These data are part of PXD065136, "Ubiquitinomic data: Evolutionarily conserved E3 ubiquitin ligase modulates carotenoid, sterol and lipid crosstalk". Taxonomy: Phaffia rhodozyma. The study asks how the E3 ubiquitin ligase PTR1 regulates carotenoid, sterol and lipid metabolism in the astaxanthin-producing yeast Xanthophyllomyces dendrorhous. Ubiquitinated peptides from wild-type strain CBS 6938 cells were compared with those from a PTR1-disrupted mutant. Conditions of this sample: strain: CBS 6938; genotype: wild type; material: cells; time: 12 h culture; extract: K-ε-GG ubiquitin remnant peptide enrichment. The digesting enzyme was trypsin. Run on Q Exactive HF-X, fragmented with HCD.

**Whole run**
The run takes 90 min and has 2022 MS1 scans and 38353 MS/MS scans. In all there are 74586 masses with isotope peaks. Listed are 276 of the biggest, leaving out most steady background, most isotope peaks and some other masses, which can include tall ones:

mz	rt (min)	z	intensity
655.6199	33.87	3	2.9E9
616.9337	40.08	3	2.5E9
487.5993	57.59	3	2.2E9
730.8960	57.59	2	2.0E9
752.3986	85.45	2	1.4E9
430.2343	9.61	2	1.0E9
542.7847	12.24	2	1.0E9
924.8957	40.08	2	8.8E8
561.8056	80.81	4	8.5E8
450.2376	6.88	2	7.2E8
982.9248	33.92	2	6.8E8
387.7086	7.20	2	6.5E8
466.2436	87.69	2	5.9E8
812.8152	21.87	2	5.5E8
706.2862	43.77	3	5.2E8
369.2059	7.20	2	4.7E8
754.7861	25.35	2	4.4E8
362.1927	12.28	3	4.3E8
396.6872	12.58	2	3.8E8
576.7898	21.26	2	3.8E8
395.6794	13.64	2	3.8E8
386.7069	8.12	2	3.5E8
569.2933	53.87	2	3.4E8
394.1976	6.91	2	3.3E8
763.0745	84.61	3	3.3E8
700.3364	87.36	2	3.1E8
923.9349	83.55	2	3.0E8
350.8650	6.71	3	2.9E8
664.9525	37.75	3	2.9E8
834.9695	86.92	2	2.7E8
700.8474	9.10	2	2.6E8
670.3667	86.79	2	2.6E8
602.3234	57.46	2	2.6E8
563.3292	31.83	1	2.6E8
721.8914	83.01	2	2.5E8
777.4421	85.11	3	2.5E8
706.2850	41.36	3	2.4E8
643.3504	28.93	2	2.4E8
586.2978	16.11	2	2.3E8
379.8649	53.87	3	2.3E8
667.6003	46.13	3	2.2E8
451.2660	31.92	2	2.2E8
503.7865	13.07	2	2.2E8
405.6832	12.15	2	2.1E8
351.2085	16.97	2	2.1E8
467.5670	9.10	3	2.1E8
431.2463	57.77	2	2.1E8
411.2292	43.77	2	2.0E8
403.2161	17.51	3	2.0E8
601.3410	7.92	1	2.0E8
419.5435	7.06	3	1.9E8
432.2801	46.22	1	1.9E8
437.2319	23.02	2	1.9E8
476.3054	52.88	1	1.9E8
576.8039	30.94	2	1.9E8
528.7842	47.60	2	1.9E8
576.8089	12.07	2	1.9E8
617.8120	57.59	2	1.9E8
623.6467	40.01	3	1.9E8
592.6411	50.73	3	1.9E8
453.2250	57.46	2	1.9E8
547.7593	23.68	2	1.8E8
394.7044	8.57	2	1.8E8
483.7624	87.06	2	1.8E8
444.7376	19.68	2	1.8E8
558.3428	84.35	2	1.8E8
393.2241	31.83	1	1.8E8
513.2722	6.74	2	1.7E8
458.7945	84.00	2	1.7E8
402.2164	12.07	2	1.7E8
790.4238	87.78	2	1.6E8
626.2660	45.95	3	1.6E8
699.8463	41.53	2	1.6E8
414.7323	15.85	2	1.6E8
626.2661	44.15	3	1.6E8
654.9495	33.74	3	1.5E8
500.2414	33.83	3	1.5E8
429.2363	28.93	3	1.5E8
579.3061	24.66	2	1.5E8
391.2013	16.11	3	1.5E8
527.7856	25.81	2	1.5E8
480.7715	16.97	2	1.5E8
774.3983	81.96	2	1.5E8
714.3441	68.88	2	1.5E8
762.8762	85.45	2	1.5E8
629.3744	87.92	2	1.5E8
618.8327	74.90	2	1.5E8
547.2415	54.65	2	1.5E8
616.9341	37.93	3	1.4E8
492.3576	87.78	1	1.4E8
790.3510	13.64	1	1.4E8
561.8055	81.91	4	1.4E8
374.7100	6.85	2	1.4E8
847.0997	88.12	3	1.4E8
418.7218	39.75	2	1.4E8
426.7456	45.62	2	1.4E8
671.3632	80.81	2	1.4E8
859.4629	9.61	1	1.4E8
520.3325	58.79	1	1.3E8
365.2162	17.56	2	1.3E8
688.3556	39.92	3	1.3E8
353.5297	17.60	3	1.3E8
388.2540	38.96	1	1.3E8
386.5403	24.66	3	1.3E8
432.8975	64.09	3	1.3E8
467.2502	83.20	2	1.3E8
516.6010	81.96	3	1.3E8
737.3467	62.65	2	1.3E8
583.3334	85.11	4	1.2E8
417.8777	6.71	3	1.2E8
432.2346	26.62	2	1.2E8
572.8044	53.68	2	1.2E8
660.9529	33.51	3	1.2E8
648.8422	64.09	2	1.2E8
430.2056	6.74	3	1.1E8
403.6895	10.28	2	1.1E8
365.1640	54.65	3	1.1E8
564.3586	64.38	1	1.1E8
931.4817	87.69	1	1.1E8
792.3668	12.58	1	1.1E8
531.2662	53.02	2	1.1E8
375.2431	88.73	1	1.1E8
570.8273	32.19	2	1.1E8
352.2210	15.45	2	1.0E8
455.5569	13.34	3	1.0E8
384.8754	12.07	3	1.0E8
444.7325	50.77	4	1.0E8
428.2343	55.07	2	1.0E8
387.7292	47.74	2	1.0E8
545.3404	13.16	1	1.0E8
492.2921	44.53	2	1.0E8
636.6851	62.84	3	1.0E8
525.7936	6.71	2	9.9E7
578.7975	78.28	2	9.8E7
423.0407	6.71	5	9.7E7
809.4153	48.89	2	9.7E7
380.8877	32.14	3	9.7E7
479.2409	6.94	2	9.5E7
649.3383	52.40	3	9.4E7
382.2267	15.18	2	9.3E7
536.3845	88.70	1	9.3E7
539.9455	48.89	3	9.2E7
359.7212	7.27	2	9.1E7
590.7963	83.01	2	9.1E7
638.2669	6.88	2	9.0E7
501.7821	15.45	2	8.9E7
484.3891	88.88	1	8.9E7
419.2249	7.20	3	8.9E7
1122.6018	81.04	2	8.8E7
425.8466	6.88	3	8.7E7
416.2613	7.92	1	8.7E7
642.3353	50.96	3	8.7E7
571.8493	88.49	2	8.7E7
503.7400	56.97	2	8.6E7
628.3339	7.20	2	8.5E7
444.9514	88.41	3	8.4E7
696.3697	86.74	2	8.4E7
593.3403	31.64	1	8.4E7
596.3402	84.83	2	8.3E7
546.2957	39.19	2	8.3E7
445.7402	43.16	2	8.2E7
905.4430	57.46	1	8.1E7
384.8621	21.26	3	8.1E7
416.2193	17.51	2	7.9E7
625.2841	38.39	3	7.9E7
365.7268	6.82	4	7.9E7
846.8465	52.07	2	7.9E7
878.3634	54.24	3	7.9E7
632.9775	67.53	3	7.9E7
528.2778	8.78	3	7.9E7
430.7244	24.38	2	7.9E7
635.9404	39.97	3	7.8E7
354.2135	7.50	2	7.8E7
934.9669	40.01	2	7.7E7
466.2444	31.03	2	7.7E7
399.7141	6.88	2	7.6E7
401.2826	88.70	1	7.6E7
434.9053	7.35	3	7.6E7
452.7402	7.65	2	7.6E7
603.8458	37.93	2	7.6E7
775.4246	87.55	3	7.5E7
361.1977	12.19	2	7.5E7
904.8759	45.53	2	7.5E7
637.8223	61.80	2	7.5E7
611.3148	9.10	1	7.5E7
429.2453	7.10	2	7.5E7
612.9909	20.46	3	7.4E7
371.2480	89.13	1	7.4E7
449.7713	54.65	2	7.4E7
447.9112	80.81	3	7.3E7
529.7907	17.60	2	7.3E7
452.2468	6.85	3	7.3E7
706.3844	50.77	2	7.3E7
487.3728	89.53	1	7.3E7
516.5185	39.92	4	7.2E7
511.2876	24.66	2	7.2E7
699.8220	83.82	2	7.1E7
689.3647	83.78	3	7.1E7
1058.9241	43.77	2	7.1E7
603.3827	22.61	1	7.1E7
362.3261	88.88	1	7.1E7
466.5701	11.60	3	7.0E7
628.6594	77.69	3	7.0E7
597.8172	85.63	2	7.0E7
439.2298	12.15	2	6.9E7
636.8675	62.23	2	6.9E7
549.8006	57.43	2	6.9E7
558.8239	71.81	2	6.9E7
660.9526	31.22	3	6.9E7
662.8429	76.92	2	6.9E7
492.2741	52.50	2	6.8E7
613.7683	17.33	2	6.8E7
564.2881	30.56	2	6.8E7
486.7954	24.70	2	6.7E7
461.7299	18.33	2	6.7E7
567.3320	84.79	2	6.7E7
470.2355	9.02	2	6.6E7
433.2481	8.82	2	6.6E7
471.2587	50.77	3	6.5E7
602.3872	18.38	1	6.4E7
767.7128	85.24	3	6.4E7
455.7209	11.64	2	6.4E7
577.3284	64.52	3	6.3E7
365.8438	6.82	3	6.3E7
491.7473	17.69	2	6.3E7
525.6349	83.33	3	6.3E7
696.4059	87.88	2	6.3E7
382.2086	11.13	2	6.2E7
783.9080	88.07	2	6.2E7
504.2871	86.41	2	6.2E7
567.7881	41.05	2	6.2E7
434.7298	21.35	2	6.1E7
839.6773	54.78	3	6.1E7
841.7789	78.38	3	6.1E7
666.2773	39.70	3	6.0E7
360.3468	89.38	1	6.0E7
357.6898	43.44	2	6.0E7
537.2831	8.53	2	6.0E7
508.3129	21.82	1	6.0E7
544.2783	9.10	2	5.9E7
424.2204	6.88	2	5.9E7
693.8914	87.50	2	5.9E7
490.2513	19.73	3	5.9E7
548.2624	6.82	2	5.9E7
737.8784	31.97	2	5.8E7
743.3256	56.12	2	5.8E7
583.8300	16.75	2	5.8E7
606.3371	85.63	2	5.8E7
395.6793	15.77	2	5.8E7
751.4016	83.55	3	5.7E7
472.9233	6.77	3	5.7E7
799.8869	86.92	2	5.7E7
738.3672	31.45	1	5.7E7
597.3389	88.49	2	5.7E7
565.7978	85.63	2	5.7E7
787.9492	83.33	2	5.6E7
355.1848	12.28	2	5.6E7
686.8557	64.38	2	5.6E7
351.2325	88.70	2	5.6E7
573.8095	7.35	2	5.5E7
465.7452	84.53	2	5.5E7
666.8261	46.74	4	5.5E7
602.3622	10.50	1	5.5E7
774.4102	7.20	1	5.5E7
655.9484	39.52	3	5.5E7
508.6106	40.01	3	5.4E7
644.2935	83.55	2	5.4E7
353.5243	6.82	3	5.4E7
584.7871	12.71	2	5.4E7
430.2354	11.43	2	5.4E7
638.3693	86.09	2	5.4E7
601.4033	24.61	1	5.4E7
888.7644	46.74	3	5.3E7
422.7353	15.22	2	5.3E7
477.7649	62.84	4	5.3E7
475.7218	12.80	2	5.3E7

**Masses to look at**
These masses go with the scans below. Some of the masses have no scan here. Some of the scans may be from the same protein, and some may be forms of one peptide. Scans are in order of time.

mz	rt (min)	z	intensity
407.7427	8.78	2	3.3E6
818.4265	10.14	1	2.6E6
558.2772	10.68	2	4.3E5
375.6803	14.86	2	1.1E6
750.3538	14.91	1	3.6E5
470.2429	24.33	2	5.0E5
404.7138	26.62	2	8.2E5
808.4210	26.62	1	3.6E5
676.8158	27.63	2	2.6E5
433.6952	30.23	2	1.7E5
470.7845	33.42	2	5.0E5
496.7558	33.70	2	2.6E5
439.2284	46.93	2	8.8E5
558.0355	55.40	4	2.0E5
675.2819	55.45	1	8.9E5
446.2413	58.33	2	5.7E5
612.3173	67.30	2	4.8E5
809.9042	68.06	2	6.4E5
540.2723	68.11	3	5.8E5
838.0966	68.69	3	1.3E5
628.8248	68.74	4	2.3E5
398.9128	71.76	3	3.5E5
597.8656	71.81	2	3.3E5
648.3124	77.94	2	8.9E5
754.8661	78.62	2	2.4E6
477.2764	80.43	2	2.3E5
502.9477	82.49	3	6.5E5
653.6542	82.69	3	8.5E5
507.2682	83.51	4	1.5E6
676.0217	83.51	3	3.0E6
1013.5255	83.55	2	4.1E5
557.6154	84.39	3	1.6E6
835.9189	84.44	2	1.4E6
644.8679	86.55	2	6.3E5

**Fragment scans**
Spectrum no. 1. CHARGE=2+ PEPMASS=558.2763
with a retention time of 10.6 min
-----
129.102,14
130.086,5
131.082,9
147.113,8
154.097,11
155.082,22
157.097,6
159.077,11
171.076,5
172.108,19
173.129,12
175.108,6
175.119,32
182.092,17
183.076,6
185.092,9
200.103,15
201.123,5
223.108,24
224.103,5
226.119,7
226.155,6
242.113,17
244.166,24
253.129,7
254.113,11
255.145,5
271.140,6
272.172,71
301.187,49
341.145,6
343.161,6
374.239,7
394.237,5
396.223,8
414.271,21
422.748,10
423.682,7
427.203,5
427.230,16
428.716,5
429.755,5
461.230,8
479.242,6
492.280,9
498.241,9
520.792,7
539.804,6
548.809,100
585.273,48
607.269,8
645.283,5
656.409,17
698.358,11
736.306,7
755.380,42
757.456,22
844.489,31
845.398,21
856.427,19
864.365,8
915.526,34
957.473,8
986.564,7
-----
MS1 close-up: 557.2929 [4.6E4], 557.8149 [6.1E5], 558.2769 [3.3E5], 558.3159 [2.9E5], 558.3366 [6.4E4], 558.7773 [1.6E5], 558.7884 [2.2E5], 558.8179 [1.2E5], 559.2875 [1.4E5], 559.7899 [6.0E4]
Leading candidate: GTTTGISAHDR (confidence 0.99)
Protein: 3,4-dihydroxy-2-butanone 4-phosphate synthase (A0A0F7SWT6, Phaffia rhodozyma)
Peak annotations: a2 at 131.082, b2 at 159.077, y1 at 175.119, b3-H2O at 242.113, b4-H2O at 343.161, y3 at 427.203, y8^2 at 428.716, y9^2 at 479.242, y4 at 498.241, y5 at 585.273, y6 at 698.358, y7 at 755.380, y8 at 856.427, y9 at 957.473

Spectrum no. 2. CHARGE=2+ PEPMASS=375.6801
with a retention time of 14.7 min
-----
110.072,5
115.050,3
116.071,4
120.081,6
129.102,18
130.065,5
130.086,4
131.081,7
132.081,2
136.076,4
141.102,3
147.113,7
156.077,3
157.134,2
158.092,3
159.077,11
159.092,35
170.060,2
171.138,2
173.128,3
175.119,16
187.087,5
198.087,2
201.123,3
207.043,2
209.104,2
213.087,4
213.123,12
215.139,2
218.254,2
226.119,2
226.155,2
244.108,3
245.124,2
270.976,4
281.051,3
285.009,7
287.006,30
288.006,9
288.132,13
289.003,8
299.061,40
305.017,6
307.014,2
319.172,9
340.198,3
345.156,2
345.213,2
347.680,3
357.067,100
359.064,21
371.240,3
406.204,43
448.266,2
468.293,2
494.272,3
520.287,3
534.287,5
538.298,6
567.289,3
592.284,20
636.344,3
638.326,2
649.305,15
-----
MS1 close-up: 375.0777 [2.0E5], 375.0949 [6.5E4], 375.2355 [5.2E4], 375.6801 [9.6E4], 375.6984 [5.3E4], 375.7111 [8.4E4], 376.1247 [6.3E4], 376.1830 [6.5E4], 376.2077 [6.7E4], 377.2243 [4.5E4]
Leading candidate: TGWSGSR (confidence 0.98)
Protein: Uncharacterized protein (A0A0F7SLB4, Phaffia rhodozyma)
Peak annotations: a2 at 131.081, y1-NH3 at 158.092, b2 at 159.077, W immonium at 159.092, y1 at 175.119, y2-NH3 at 245.124, y5-NH3^2 at 288.132, y3 at 319.172, b3 at 345.156, y4 at 406.204, y5 at 592.284, y6 at 649.305

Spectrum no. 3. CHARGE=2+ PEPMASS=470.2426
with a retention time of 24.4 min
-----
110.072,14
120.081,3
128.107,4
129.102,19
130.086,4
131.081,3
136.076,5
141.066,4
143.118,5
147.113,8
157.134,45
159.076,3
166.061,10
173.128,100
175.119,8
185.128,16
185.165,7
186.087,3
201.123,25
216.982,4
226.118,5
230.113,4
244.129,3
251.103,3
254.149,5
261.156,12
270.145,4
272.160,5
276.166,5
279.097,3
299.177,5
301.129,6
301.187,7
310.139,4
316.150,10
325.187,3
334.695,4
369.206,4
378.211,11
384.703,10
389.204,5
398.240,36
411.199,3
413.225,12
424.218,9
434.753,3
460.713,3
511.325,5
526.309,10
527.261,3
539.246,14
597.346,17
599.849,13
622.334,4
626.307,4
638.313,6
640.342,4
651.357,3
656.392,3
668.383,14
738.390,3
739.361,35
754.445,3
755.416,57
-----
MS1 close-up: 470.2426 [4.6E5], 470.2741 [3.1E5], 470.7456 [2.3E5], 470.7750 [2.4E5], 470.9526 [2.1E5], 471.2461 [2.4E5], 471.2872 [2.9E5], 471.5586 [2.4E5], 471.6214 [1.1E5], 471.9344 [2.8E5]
Leading candidate: TVTVDYNK (confidence 0.99)
Protein: 3,4-dihydroxy-2-butanone 4-phosphate synthase (A0A0F7SWT6, Phaffia rhodozyma)
Peak annotations: y1-H2O at 129.102, y1-NH3 at 130.086, Y immonium at 136.076, y1 at 147.113, a2 at 173.128, b2 at 201.123, y2-NH3 at 244.129, y2 at 261.156, int. TVD at 316.150, y3 at 424.218, y4 at 539.246, y5 at 638.313, y6 at 739.361

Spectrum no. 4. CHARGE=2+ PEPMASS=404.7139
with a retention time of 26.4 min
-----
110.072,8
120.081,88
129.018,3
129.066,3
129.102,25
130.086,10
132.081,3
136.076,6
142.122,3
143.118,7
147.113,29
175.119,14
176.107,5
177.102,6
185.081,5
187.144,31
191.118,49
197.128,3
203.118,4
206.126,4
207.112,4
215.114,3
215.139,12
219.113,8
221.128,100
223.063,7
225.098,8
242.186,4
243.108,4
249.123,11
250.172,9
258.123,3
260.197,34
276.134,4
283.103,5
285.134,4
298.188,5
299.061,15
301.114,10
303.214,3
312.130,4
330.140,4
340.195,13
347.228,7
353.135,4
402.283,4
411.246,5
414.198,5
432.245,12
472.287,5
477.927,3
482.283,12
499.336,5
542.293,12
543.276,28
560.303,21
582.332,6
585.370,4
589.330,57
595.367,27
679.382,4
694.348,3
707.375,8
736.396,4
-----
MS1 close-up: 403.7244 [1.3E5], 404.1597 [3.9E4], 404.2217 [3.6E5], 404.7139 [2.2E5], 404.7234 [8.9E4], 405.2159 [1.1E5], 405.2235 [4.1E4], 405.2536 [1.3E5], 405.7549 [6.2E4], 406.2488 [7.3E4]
Leading candidate: TFQGDLK (confidence 0.99)
Protein: Spindle pole body protein (A0A0F7SHW3, Phaffia rhodozyma)
Peak annotations: F immonium at 120.081, y1-H2O at 129.102, y1-NH3 at 130.086, y1 at 147.113, a2 at 221.128, y2-H2O at 242.186, b2 at 249.123, y2 at 260.197, int. QGD at 301.114, int. QGDL at 414.198, y4 at 432.245, y5-H2O at 542.293, y5-NH3 at 543.276, y5 at 560.303, y6 at 707.375
Probably co-isolated: AFGGQSLK (2+), giving b2 at 219.113, b3 at 276.134, y3 at 347.228, y6 at 589.330, y7 at 736.396

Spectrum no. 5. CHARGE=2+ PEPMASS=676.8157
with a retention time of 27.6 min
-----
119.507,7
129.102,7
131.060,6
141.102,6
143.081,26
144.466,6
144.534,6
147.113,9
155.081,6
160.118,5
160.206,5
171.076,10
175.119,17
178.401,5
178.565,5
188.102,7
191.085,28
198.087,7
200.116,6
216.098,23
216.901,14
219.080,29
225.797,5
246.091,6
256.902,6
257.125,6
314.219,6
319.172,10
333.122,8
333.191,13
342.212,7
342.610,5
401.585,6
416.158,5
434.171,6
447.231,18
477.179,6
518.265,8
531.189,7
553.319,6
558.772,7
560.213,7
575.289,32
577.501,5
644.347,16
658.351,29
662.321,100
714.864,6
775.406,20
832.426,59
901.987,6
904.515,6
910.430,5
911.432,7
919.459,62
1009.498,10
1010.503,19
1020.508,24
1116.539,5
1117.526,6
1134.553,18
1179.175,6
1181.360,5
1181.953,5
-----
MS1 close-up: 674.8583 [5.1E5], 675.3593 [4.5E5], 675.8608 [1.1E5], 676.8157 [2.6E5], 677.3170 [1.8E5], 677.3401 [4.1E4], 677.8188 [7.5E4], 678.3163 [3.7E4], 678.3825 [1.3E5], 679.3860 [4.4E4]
Leading candidate: SMNTSGISGAGAGSR (confidence 0.99)
Protein: Uncharacterized protein (A0A0F7SLB4, Phaffia rhodozyma)
Peak annotations: y1 at 175.119, int. NT-CO at 188.102, a2 at 191.085, int. NT-H2O at 198.087, int. NT at 216.098, b2 at 219.080, int. MN at 246.091, int. GAGA at 257.125, y3 at 319.172, b3 at 333.122, b4-H2O at 416.158, b4 at 434.171, y5 at 447.231, y6 at 518.265, y13-H2O^2 at 558.772, b6-H2O at 560.213, y7 at 575.289, y8 at 662.321, y9 at 775.406, y10 at 832.426, y11 at 919.459, y12 at 1020.508, y13-H2O at 1116.539, y13-NH3 at 1117.526, y13 at 1134.553

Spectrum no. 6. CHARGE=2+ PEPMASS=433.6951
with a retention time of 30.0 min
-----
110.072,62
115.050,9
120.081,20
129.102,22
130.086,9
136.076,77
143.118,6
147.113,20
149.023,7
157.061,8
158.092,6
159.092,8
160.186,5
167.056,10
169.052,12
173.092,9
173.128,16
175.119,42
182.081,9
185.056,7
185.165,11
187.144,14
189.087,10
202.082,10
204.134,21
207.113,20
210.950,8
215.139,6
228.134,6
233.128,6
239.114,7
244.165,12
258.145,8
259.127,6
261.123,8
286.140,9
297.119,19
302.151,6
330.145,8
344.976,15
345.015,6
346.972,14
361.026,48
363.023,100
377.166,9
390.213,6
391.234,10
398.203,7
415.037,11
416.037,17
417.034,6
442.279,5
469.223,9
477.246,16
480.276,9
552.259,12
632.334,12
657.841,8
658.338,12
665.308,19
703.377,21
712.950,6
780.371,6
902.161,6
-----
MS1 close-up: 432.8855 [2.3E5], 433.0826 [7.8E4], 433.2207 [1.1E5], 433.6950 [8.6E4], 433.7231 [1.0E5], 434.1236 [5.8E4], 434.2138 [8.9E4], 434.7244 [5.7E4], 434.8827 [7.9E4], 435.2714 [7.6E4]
Leading candidate: SNGMSWGK (confidence 0.90)
Protein: Protein involved in vacuole import and degradation (A0A0F7SHV4, Phaffia rhodozyma)
Peak annotations: y1-H2O at 129.102, y1-NH3 at 130.086, y1 at 147.113, W immonium at 159.092, b2-NH3 at 185.056, b2 at 202.082, y2 at 204.134, y3 at 390.213, y4 at 477.246, y6 at 665.308

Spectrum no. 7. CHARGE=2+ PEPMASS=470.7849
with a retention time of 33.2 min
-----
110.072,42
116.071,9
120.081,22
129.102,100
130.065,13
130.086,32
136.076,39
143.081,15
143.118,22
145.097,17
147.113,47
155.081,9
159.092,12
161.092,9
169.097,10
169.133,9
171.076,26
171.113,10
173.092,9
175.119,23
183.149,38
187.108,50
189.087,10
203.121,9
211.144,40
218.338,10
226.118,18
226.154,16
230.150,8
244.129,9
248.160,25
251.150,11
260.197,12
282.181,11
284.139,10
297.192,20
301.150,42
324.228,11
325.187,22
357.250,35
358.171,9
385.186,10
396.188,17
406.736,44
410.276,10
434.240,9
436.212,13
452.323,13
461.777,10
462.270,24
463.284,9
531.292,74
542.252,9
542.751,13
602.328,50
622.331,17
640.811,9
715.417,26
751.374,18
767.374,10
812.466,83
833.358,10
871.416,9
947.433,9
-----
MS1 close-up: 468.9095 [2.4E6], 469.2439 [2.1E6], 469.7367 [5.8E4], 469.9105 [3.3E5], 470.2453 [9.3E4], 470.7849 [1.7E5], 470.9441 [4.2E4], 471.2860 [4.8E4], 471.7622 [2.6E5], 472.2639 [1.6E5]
Leading candidate: KPIAPWTK (confidence 0.99)
Protein: Ubiquitin-activating enzyme E1 1 (A0A0F7SY68, Phaffia rhodozyma)
Peak annotations: y1-H2O at 129.102, y1-NH3 at 130.086, y1 at 147.113, W immonium at 159.092, b2 at 226.154, y2-H2O at 230.150, y2 at 248.160, int. PIA at 282.181, int. PWT at 385.186, y7^2 at 406.736, b4 at 410.276, y3 at 434.240, prec-H2O^2 at 461.777, prec-NH3^2 at 462.270, y4 at 531.292, y5 at 602.328, y6 at 715.417, y7 at 812.466

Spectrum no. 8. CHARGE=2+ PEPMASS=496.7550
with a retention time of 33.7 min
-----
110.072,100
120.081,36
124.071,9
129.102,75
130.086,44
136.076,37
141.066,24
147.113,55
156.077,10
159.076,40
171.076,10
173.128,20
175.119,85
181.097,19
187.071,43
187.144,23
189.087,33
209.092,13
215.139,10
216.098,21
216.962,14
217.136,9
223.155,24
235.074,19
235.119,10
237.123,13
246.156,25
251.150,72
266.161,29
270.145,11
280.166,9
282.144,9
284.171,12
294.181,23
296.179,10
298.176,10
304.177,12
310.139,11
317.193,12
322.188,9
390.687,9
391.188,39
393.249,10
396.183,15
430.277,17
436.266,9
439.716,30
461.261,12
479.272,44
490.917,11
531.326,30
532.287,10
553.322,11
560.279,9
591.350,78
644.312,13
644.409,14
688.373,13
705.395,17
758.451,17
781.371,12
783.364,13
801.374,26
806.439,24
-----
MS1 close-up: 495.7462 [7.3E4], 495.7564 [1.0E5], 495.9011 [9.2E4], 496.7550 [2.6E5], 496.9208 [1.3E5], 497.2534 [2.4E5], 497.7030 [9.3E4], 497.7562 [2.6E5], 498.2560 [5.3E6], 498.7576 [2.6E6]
Leading candidate: GETNPTVFK (confidence 0.99)
Protein: Ubiquitin-activating enzyme E1 1 (A0A0F7SY68, Phaffia rhodozyma)
Peak annotations: F immonium at 120.081, y1-H2O at 129.102, y1-NH3 at 130.086, y1 at 147.113, a2 at 159.076, b2 at 187.071, int. PTV-H2O at 280.166, y2 at 294.181, y5^2 at 296.179, int. PTV at 298.176, y3 at 393.249, y5 at 591.350, y6 at 705.395, y7 at 806.439

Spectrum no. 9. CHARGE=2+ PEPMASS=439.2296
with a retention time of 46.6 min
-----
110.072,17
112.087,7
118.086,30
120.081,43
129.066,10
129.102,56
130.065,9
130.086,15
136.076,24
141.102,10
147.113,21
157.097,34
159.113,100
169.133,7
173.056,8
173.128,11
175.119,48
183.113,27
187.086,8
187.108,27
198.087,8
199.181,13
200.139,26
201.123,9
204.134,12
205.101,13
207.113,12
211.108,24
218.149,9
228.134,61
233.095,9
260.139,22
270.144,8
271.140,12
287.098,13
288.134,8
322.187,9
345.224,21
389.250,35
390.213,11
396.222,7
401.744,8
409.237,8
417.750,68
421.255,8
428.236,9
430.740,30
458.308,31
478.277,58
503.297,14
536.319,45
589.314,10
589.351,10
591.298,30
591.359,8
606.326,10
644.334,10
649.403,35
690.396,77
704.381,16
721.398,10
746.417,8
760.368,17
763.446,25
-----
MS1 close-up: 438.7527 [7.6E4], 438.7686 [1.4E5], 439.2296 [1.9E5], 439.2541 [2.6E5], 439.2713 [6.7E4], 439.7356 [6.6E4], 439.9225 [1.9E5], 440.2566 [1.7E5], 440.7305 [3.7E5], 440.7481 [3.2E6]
Leading candidate: GDNIGVFR (confidence 0.90)
Protein: Protein involved in vacuole import and degradation (A0A0F7SHV4, Phaffia rhodozyma)
Peak annotations: R-NH3 immonium at 112.087, F immonium at 120.081, b2 at 173.056, y1 at 175.119, b3 at 287.098, y2 at 322.187, y3 at 421.255, y4 at 478.277, y5 at 591.359

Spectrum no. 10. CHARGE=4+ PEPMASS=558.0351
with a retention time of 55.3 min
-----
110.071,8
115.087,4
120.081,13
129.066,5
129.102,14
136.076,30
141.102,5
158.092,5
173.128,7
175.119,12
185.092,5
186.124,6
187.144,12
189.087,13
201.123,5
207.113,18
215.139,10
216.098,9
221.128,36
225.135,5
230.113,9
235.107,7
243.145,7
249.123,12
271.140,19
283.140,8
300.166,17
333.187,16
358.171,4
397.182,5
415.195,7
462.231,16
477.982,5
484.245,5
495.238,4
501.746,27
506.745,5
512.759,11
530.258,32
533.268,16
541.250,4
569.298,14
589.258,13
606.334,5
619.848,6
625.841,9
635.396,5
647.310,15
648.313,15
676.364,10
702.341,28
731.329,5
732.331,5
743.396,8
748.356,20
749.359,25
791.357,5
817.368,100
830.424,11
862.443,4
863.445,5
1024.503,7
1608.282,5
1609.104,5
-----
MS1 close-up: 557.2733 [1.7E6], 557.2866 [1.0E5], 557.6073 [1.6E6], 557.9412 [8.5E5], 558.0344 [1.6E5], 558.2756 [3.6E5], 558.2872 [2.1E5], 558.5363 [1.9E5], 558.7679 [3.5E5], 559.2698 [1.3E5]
Leading candidate: YAQTTGQQTLIGHSHNGIFR (confidence 0.99)
Protein: Protein involved in vacuole import and degradation (A0A0F7SHV4, Phaffia rhodozyma)
Peak annotations: H immonium at 110.071, F immonium at 120.081, Y immonium at 136.076, y1-NH3 at 158.092, y1 at 175.119, a2 at 207.113, b2 at 235.107, int. QQT at 358.171, int. TGQQ at 415.195, y8^2 at 484.245, y9^2 at 512.759, y10^2 at 569.298, y5 at 606.334, y11^2 at 625.841, y12^2 at 676.364, b7-H2O at 732.331, y6 at 743.396, y7 at 830.424, y9 at 1024.503

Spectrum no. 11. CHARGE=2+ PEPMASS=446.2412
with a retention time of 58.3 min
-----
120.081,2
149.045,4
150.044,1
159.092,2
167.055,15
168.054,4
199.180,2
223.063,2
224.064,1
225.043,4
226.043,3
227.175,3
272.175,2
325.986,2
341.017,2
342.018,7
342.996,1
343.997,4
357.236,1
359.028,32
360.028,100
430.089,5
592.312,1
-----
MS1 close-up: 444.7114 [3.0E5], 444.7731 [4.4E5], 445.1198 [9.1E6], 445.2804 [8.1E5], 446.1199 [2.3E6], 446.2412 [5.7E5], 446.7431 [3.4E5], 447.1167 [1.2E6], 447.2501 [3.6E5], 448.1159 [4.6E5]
Leading candidate: WLIATC[Carbamidomethyl]K (confidence 0.60)
Protein: Protein involved in vacuole import and degradation (A0A0F7SHV4, Phaffia rhodozyma), if the peptide is right
Peak annotations: W immonium at 159.092, a2 at 272.175, y5 at 592.312

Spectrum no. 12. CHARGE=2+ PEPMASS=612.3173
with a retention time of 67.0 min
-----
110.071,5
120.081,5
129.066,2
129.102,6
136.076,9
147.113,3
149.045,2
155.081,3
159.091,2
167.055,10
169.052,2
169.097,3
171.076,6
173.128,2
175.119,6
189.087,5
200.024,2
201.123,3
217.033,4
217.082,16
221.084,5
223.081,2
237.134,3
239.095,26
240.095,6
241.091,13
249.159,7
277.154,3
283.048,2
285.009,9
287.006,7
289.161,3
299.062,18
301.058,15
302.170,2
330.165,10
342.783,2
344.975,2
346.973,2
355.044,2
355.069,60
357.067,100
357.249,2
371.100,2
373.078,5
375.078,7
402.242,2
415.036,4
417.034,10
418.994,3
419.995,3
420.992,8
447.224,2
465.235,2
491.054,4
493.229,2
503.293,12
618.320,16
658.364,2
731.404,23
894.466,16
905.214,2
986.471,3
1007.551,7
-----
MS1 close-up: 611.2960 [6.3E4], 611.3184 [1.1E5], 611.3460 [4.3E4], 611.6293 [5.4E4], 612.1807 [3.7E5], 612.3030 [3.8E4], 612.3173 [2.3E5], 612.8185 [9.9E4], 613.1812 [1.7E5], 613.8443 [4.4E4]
Leading candidate: TDLYLDTINR (confidence 0.99)
Protein: Spindle pole body protein (A0A0F7SHW3, Phaffia rhodozyma)
Peak annotations: Y immonium at 136.076, y1 at 175.119, a2 at 189.087, b2 at 217.082, y2 at 289.161, a3 at 302.170, b3 at 330.165, y3 at 402.242, a4 at 465.235, b4 at 493.229, y4 at 503.293, y5 at 618.320, y6 at 731.404, y7 at 894.466, y8 at 1007.551

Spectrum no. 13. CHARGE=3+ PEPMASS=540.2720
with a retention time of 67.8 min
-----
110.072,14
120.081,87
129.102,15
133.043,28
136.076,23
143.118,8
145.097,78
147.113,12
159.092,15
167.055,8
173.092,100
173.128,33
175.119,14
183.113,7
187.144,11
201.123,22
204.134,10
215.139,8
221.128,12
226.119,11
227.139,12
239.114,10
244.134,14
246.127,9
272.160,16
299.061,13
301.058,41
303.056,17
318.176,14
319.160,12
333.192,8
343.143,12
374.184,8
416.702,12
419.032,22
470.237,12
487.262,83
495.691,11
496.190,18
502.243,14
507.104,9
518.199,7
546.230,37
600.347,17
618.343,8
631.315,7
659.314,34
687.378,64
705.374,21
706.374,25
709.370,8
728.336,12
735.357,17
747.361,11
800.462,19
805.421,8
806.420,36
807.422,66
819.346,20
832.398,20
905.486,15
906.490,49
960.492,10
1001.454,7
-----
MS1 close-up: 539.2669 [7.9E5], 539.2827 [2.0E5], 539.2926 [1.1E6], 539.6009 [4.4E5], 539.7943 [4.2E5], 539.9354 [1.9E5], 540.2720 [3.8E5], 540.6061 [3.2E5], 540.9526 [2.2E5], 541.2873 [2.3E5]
Leading candidate: HTSGYIC[Carbamidomethyl]ISLPQSR (confidence 0.99)
Protein: 3,4-dihydroxy-2-butanone 4-phosphate synthase (A0A0F7SWT6, Phaffia rhodozyma)
Peak annotations: H immonium at 110.072, C(cam) immonium at 133.043, Y immonium at 136.076, y1 at 175.119, b2 at 239.114, y4^2 at 244.134, y4-NH3 at 470.237, y4 at 487.262, b5 at 546.230, y5 at 600.347, a6 at 631.315, b6 at 659.314, y6 at 687.378, y7 at 800.462, b7 at 819.346, y8 at 960.492, b9-H2O at 1001.454

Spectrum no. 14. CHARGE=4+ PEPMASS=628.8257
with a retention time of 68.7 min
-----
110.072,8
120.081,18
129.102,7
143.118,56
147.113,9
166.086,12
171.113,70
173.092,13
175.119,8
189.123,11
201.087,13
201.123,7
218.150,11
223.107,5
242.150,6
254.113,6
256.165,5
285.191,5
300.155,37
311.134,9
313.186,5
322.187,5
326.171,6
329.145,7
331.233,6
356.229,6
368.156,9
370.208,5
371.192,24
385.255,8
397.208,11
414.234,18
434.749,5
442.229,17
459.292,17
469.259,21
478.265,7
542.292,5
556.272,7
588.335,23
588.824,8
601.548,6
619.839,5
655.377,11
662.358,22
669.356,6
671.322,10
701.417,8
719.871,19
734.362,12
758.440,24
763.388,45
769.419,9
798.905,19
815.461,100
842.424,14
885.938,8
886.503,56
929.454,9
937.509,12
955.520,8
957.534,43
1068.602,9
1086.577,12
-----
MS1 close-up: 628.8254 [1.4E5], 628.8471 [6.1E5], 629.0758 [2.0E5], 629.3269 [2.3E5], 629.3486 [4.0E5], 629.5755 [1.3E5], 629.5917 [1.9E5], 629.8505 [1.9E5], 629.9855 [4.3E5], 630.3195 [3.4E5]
Leading candidate: K[GG]LADLSSSASDFNRPGHMVPLR (confidence 0.99)
Protein: 3,4-dihydroxy-2-butanone 4-phosphate synthase (A0A0F7SWT6, Phaffia rhodozyma)
Peak annotations: H immonium at 110.072, F immonium at 120.081, y1 at 175.119, b2 at 356.229, y3 at 385.255, b4 at 542.292, y10^2 at 588.824, b5 at 655.377, y11^2 at 662.358, y12^2 at 719.871, y13^2 at 763.388, y14^2 at 798.905, y15^2 at 842.424, y16^2 at 885.938, y17^2 at 929.454
Probably co-isolated: GLEAAGGIEGALAK (2+), giving y1 at 147.113, b2 at 171.113, y2 at 218.150, b3 at 300.155, y3 at 331.233, b4 at 371.192, b5 at 442.229, y5 at 459.292, b7 at 556.272, y6 at 588.335, b8 at 669.356, y7 at 701.417, y8 at 758.440, y9 at 815.461, y10 at 886.503, y11 at 957.534, y12 at 1086.577

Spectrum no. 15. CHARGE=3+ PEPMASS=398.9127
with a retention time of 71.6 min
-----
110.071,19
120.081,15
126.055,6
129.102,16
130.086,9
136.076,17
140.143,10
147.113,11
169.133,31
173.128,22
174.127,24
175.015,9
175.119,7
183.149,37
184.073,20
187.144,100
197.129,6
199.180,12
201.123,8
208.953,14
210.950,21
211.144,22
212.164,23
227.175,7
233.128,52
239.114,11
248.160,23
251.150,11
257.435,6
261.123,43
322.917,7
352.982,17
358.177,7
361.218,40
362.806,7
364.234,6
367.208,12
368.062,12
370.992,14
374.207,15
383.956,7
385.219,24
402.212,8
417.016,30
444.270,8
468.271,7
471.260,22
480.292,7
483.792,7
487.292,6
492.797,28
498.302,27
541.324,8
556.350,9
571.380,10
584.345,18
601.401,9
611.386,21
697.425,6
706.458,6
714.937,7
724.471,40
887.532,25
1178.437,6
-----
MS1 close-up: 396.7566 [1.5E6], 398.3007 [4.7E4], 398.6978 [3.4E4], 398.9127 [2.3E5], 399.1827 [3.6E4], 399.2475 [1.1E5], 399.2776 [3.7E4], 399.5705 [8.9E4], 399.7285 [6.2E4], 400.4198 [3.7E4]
Leading candidate: LPPYLILHTK (confidence 0.99)
Protein: Spindle pole body protein (A0A0F7SHW3, Phaffia rhodozyma)
Peak annotations: H immonium at 110.071, y1-H2O at 129.102, y1-NH3 at 130.086, Y immonium at 136.076, y1 at 147.113, a2 at 183.149, b2 at 211.144, y2 at 248.160, int. PPY at 358.177, y9^3 at 361.218, int. ILH at 364.234, y3-H2O at 367.208, int. PYL at 374.207, y3 at 385.219, y7^2 at 444.270, b4 at 471.260, y4-H2O at 480.292, y8-H2O^2 at 483.792, int. PYLI at 487.292, y8^2 at 492.797, y4 at 498.302, y9^2 at 541.324, a5 at 556.350, b5 at 584.345, y5 at 611.386, b6 at 697.425, y6-H2O at 706.458, y6 at 724.471, y7 at 887.532

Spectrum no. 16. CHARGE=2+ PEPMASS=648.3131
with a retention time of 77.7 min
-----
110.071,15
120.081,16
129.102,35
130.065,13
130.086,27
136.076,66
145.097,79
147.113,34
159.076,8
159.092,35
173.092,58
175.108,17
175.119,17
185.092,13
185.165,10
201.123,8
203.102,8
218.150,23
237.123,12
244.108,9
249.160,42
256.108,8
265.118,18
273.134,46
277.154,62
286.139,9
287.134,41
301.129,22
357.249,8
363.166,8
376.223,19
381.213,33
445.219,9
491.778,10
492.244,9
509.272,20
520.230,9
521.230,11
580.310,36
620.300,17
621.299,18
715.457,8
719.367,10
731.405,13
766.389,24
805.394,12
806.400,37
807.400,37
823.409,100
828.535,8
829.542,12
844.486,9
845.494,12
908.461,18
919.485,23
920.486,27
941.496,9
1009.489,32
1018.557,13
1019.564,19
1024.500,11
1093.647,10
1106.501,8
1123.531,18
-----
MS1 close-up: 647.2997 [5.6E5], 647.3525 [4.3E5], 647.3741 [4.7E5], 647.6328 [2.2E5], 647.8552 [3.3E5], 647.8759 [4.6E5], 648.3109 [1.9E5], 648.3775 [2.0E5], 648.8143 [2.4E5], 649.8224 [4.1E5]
Leading candidate: TANWGWAQYAK (confidence 0.99)
Protein: TRAF-like (A0A0F7STK1, Phaffia rhodozyma)
Peak annotations: y1-H2O at 129.102, y1-NH3 at 130.086, Y immonium at 136.076, a2 at 145.097, y1 at 147.113, W immonium at 159.092, b2 at 173.092, y2-NH3 at 201.123, y2 at 218.150, int. WG at 244.108, int. NW-CO at 273.134, b3 at 287.134, int. NW at 301.129, int. AQY at 363.166, y3 at 381.213, y4-NH3 at 492.244, y4 at 509.272, y5 at 580.310, y6 at 766.389, y7 at 823.409, y8 at 1009.489, y9-NH3 at 1106.501, y9 at 1123.531

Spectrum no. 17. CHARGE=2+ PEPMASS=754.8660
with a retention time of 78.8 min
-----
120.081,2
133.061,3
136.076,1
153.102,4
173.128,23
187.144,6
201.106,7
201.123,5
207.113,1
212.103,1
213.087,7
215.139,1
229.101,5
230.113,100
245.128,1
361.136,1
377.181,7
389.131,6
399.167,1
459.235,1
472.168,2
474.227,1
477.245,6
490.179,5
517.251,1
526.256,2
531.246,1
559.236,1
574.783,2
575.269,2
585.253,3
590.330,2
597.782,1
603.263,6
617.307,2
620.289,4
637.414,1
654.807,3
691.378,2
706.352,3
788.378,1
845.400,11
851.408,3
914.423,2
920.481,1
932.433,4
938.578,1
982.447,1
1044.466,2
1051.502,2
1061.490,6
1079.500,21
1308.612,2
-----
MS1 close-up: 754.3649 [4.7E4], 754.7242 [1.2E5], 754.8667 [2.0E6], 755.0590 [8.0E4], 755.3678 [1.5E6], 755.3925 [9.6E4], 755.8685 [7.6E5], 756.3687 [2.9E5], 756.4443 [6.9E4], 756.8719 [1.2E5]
Leading candidate: SIPMC[Carbamidomethyl]TLK[GG]SFPN (confidence 0.99)
Protein: Ubiquitin-activating enzyme E1 1 (A0A0F7SY68, Phaffia rhodozyma)
Peak annotations: F immonium at 120.081, y1 at 133.061, a2 at 173.128, int. TL-CO at 187.144, int. PM-CO at 201.106, b2 at 201.123, y2-H2O at 212.103, y2-NH3 at 213.087, int. TL at 215.139, int. PM at 229.101, y2 at 230.113, int. FP at 245.128, y3 at 377.181, int. PMC[Carbamidomethyl] at 389.131, int. K[GG]SF-H2O at 459.235, int. K[GG]SF at 477.245, int. PMC[Carbamidomethyl]T at 490.179, int. LK[GG]SF at 590.330, int. PMC[Carbamidomethyl]TL at 603.263, int. C[Carbamidomethyl]TLK[GG] at 617.307, y10^2 at 654.807, y5 at 706.352, int. PMC[Carbamidomethyl]TLK[GG] at 845.400, y7 at 920.481, y10 at 1308.612

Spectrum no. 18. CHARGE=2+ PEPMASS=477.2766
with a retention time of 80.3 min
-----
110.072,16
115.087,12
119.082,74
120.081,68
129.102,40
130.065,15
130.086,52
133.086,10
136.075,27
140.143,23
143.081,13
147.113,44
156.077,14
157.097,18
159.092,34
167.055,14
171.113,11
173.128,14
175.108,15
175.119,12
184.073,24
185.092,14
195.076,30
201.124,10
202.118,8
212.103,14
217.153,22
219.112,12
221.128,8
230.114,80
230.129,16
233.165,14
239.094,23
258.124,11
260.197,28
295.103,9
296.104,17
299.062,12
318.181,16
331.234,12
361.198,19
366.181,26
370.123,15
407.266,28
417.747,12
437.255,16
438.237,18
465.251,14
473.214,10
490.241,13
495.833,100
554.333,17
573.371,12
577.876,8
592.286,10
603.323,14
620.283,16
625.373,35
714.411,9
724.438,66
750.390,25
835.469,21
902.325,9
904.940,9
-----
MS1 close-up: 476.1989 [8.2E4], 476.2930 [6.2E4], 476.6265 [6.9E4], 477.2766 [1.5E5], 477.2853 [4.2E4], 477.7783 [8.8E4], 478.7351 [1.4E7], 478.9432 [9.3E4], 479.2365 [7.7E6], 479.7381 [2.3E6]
Leading candidate: TQVAFFLK (confidence 0.99)
Protein: TRAF-like (A0A0F7STK1, Phaffia rhodozyma)
Peak annotations: F immonium at 120.081, y1-H2O at 129.102, y1-NH3 at 130.086, y1 at 147.113, a2 at 202.118, b2-H2O at 212.103, b2 at 230.114, y2 at 260.197, int. VAF at 318.181, int. AFF at 366.181, y3 at 407.266, int. VAFF at 465.251, y4 at 554.333, y5 at 625.373, y6 at 724.438, y7-NH3 at 835.469

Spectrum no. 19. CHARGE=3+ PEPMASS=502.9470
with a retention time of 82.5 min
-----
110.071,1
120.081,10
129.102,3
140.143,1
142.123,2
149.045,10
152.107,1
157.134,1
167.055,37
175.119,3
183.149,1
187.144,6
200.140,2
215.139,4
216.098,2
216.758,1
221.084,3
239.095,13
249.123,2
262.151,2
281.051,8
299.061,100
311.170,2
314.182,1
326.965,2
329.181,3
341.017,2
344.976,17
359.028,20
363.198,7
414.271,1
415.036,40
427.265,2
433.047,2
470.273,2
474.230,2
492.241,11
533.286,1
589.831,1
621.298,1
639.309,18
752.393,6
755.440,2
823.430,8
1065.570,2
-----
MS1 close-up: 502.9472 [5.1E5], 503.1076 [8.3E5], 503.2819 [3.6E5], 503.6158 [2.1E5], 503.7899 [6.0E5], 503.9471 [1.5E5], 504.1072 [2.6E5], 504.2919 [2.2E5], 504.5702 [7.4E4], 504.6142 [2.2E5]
Leading candidate: LTNLK[GG]ALFETSR (confidence 0.99)
Protein: TRAF-like (A0A0F7STK1, Phaffia rhodozyma)
Peak annotations: F immonium at 120.081, y1 at 175.119, a2 at 187.144, b2 at 215.139, y2 at 262.151, b3-H2O at 311.170, b3 at 329.181, y3 at 363.198, int. LK[GG]A at 427.265, int. NLK[GG] at 470.273, y4-H2O at 474.230, y4 at 492.241, y8^2 at 533.286, y9^2 at 589.831, y5-H2O at 621.298, y5 at 639.309, y6 at 752.393, b6 at 755.440, y7 at 823.430, y8 at 1065.570

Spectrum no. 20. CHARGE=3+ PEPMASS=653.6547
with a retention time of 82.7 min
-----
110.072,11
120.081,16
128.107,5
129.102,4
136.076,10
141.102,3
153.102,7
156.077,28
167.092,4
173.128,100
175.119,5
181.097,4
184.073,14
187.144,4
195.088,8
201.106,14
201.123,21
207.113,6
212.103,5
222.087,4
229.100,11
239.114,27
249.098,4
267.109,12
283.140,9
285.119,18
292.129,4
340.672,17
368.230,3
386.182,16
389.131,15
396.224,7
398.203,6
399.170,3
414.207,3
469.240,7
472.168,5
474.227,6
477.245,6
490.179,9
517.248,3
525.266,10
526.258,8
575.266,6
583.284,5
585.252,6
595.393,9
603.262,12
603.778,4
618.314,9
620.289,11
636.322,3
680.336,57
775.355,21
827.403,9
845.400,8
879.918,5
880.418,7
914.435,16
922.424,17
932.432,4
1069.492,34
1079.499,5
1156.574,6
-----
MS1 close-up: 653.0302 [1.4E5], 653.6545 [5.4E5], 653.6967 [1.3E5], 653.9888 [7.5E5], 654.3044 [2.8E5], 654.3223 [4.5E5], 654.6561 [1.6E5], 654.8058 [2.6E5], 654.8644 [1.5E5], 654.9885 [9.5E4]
Against scan 17, this peptide measures about 450.22 Da heavier. The peaks in common include that scan's b2. Shifted by that mass, divided by the ion's charge: scan 17's y1 to 583.284 (y5 here), y2 to 680.336 (y6 here), y3 to 827.403 (y7 here), y5 to 1156.574 (y9 here), y10^2 to 879.918 (y14^2 here).
Leading candidate: SIPMC[Carbamidomethyl]TLK[GG]SFPNAIEH (confidence 0.99)
Protein: Ubiquitin-activating enzyme E1 1 (A0A0F7SY68, Phaffia rhodozyma)
Peak annotations: H immonium at 110.072, F immonium at 120.081, y1 at 156.077, a2 at 173.128, int. PM-CO at 201.106, b2 at 201.123, int. PN at 212.103, int. PM at 229.100, y2-H2O at 267.109, y5-H2O^2 at 283.140, y2 at 285.119, y6^2 at 340.672, int. PMC[Carbamidomethyl] at 389.131, int. PNAI at 396.224, y3 at 398.203, y7^2 at 414.207, y4 at 469.240, int. K[GG]SF at 477.245, int. PMC[Carbamidomethyl]T at 490.179, int. PNAIE at 525.266, y5 at 583.284, int. PMC[Carbamidomethyl]TL at 603.262, y6 at 680.336, y7 at 827.403, int. PMC[Carbamidomethyl]TLK[GG] at 845.400, y14^2 at 879.918, y14^2 13C at 880.418, y8 at 914.435, y9 at 1156.574

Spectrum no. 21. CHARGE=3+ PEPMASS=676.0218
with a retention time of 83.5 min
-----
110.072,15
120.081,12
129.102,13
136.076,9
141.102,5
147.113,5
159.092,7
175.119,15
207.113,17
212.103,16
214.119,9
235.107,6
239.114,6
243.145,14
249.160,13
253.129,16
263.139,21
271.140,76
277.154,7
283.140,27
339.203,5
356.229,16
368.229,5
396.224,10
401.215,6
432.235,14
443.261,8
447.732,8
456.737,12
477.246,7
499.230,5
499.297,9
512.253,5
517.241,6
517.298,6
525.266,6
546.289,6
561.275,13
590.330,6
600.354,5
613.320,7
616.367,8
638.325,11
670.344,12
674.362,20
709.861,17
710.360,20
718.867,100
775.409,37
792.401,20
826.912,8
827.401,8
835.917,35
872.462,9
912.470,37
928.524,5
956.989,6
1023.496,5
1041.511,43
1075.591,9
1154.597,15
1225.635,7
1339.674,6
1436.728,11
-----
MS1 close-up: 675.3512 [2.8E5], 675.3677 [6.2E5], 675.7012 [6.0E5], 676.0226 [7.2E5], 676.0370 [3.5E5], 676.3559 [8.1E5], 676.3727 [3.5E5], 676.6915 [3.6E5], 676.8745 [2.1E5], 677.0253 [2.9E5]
Leading candidate: LK[GG]SFPNAIEHTIEWAR (confidence 0.99)
Protein: Ubiquitin-activating enzyme E1 1 (A0A0F7SY68, Phaffia rhodozyma)
Peak annotations: H immonium at 110.072, F immonium at 120.081, W immonium at 159.092, y1 at 175.119, int. SF-CO at 207.113, int. PN at 212.103, int. SF at 235.107, int. HT at 239.114, int. PNA at 283.140, b2-NH3 at 339.203, b2 at 356.229, int. PNAI at 396.224, b6^2 at 401.215, y3 at 432.235, b3 at 443.261, y7-H2O^2 at 447.732, y7^2 at 456.737, int. K[GG]SF at 477.246, y8-H2O^2 at 512.253, int. PNAIE at 525.266, y4 at 561.275, b4 at 590.330, y10^2 at 613.320, y15^3 at 638.325, y11^2 at 670.344, y5 at 674.362, y12-H2O^2 at 709.861, y12-NH3^2 at 710.360, y12^2 at 718.867, y6 at 775.409, y13^2 at 792.401, y14-H2O^2 at 826.912, y14-NH3^2 at 827.401, y14^2 at 835.917, b7 at 872.462, y7 at 912.470, y15^2 at 956.989, y8-H2O at 1023.496, y8 at 1041.511, y9 at 1154.597, y10 at 1225.635, y11 at 1339.674, y12 at 1436.728

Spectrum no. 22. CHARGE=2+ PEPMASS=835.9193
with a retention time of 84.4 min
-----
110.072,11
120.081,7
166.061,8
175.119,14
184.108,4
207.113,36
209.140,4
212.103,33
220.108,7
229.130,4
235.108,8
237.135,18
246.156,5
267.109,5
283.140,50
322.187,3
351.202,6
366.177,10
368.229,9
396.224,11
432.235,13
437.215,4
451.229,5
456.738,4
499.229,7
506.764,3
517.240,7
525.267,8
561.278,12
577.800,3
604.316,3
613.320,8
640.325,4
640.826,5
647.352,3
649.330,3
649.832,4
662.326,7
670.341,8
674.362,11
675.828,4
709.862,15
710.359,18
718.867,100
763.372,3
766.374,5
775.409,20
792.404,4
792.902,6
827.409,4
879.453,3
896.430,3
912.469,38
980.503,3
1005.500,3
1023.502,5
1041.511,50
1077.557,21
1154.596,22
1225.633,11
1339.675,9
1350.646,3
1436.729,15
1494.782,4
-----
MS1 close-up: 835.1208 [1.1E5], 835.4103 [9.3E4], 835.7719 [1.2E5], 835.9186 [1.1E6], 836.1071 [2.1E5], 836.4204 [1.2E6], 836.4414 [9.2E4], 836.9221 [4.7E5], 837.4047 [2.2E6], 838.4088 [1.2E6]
Compared with scan 21, the neutral mass is about 355.22 Da lighter. The peaks in common include that scan's y9, y10, y10^2, y11, y11^2, y12, y12^2 and y13^2. Moved by the same mass: that scan's b4 to 235.108 (b2 here), b7 to 517.240 (b5 here).
Leading candidate: SFPNAIEHTIEWAR (confidence 0.99)
Protein: Ubiquitin-activating enzyme E1 1 (A0A0F7SY68, Phaffia rhodozyma)
Peak annotations: H immonium at 110.072, F immonium at 120.081, y1 at 175.119, int. PN-CO at 184.108, a2 at 207.113, int. PN at 212.103, y2-NH3 at 229.130, b2 at 235.108, y2 at 246.156, int. EH at 267.109, int. PNA at 283.140, int. PNAI at 396.224, y3 at 432.235, int. AIEH at 451.229, y7^2 at 456.738, b5-H2O at 499.229, b5 at 517.240, int. PNAIE at 525.267, y4 at 561.278, y9^2 at 577.800, y10-H2O^2 at 604.316, y10^2 at 613.320, int. PNAIEH at 662.326, y11^2 at 670.341, y5 at 674.362, y12-H2O^2 at 709.862, y12-NH3^2 at 710.359, y12^2 at 718.867, y6 at 775.409, y13^2 at 792.404, y13^2 13C at 792.902, prec-NH3^2 at 827.409, b8 at 896.430, y7 at 912.469, y8-H2O at 1023.502, y8 at 1041.511, y9 at 1154.596, y10 at 1225.633, y11 at 1339.675, y12 at 1436.729

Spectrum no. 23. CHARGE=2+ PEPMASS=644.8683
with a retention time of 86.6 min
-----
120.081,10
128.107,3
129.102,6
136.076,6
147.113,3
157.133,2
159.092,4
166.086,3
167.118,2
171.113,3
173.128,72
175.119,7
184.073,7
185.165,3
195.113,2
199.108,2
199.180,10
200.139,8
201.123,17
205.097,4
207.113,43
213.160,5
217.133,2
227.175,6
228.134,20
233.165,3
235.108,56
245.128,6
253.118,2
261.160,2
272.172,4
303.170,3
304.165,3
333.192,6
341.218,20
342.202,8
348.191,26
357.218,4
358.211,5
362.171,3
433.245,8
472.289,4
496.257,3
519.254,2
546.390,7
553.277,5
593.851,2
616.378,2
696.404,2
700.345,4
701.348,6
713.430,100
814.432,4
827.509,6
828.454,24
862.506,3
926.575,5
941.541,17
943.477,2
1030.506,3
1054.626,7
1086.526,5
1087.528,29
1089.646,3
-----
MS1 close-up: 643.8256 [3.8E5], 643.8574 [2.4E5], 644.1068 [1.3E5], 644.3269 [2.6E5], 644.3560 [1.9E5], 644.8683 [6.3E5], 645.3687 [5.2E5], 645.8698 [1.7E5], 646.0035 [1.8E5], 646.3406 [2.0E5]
Leading candidate: SFLLDPSLQIR (confidence 0.99)
Protein: Protein involved in vacuole import and degradation (A0A0F7SHV4, Phaffia rhodozyma)
Peak annotations: F immonium at 120.081, y1 at 175.119, int. LL-CO at 199.180, a2 at 207.113, int. LL at 227.175, int. FL-CO at 233.165, b2 at 235.108, int. FL at 261.160, int. LLD at 342.202, b3 at 348.191, y6^2 at 357.218, y5 at 616.378, y6-NH3 at 696.404, y6 at 713.430, y7 at 828.454, y8 at 941.541, y9 at 1054.626
Probably co-isolated: TVGSELFGYWK (2+), giving y1 at 147.113, b2 at 201.123, y2 at 333.192, y3 at 496.257, y4 at 553.277, y5 at 700.345, y9 at 1086.526

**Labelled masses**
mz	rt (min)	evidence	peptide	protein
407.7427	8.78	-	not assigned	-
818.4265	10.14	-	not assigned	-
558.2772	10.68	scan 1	GTTTGISAHDR	3,4-dihydroxy-2-butanone 4-phosphate synthase (A0A0F7SWT6)
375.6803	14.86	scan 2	TGWSGSR	Uncharacterized protein (A0A0F7SLB4)
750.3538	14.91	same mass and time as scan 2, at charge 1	TGWSGSR	Uncharacterized protein (A0A0F7SLB4)
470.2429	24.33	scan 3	TVTVDYNK	3,4-dihydroxy-2-butanone 4-phosphate synthase (A0A0F7SWT6)
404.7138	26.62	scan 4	TFQGDLK	Spindle pole body protein (A0A0F7SHW3)
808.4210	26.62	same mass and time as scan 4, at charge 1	TFQGDLK	Spindle pole body protein (A0A0F7SHW3)
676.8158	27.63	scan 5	SMNTSGISGAGAGSR	Uncharacterized protein (A0A0F7SLB4)
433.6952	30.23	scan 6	SNGMSWGK	Protein involved in vacuole import and degradation (A0A0F7SHV4)
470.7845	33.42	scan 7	KPIAPWTK	Ubiquitin-activating enzyme E1 1 (A0A0F7SY68)
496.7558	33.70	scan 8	GETNPTVFK	Ubiquitin-activating enzyme E1 1 (A0A0F7SY68)
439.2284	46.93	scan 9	GDNIGVFR	Protein involved in vacuole import and degradation (A0A0F7SHV4)
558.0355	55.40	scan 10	YAQTTGQQTLIGHSHNGIFR	Protein involved in vacuole import and degradation (A0A0F7SHV4)
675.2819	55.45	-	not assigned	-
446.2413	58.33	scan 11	WLIATC[Carbamidomethyl]K (uncertain)	Protein involved in vacuole import and degradation (A0A0F7SHV4), if the peptide is right
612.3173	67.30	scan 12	TDLYLDTINR	Spindle pole body protein (A0A0F7SHW3)
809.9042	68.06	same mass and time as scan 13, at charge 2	HTSGYIC[Carbamidomethyl]ISLPQSR	3,4-dihydroxy-2-butanone 4-phosphate synthase (A0A0F7SWT6)
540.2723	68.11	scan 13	HTSGYIC[Carbamidomethyl]ISLPQSR	3,4-dihydroxy-2-butanone 4-phosphate synthase (A0A0F7SWT6)
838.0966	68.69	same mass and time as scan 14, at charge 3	K[GG]LADLSSSASDFNRPGHMVPLR	3,4-dihydroxy-2-butanone 4-phosphate synthase (A0A0F7SWT6)
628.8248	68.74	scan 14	K[GG]LADLSSSASDFNRPGHMVPLR	3,4-dihydroxy-2-butanone 4-phosphate synthase (A0A0F7SWT6)
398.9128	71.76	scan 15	LPPYLILHTK	Spindle pole body protein (A0A0F7SHW3)
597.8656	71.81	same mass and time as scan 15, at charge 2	LPPYLILHTK	Spindle pole body protein (A0A0F7SHW3)
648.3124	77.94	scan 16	TANWGWAQYAK	TRAF-like (A0A0F7STK1)
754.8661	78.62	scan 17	SIPMC[Carbamidomethyl]TLK[GG]SFPN	Ubiquitin-activating enzyme E1 1 (A0A0F7SY68)
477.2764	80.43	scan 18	TQVAFFLK	TRAF-like (A0A0F7STK1)
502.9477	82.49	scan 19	LTNLK[GG]ALFETSR	TRAF-like (A0A0F7STK1)
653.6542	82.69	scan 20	SIPMC[Carbamidomethyl]TLK[GG]SFPNAIEH	Ubiquitin-activating enzyme E1 1 (A0A0F7SY68)
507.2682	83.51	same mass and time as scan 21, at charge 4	LK[GG]SFPNAIEHTIEWAR	Ubiquitin-activating enzyme E1 1 (A0A0F7SY68)
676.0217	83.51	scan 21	LK[GG]SFPNAIEHTIEWAR	Ubiquitin-activating enzyme E1 1 (A0A0F7SY68)
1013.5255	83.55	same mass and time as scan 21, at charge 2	LK[GG]SFPNAIEHTIEWAR	Ubiquitin-activating enzyme E1 1 (A0A0F7SY68)
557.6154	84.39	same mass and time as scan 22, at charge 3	SFPNAIEHTIEWAR	Ubiquitin-activating enzyme E1 1 (A0A0F7SY68)
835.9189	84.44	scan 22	SFPNAIEHTIEWAR	Ubiquitin-activating enzyme E1 1 (A0A0F7SY68)
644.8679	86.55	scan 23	SFLLDPSLQIR	Protein involved in vacuole import and degradation (A0A0F7SHV4)

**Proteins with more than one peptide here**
- Scans 1, 3, 13 and 14: 4 peptides of 3,4-dihydroxy-2-butanone 4-phosphate synthase (A0A0F7SWT6, Phaffia rhodozyma). These scans cover residues 56-69, 91-109 and 115-136 of its 213 residues.
- Scans 2 and 5: 2 peptides of Uncharacterized protein (A0A0F7SLB4, Phaffia rhodozyma). These scans cover residues 94-115 of its 276 residues.
- Scans 4, 12 and 15: 3 peptides of Spindle pole body protein (A0A0F7SHW3, Phaffia rhodozyma). These scans cover residues 84-93, 326-332 and 419-428 of its 566 residues.
- Scans 6, 9, 10 and 23: 4 peptides of Protein involved in vacuole import and degradation (A0A0F7SHV4, Phaffia rhodozyma). These scans cover residues 77-87, 429-436, 533-540 and 620-639 of its 877 residues. Scan 11 may belong here too.
- Scans 7, 8, 17, 20, 21 and 22: 6 peptides of Ubiquitin-activating enzyme E1 1 (A0A0F7SY68, Phaffia rhodozyma). These scans cover residues 620-641, 771-779 and 1009-1016 of its 1047 residues.
- Scans 16, 18 and 19: 3 peptides of TRAF-like (A0A0F7STK1, Phaffia rhodozyma). These scans cover residues 55-66, 165-175 and 566-573 of its 626 residues.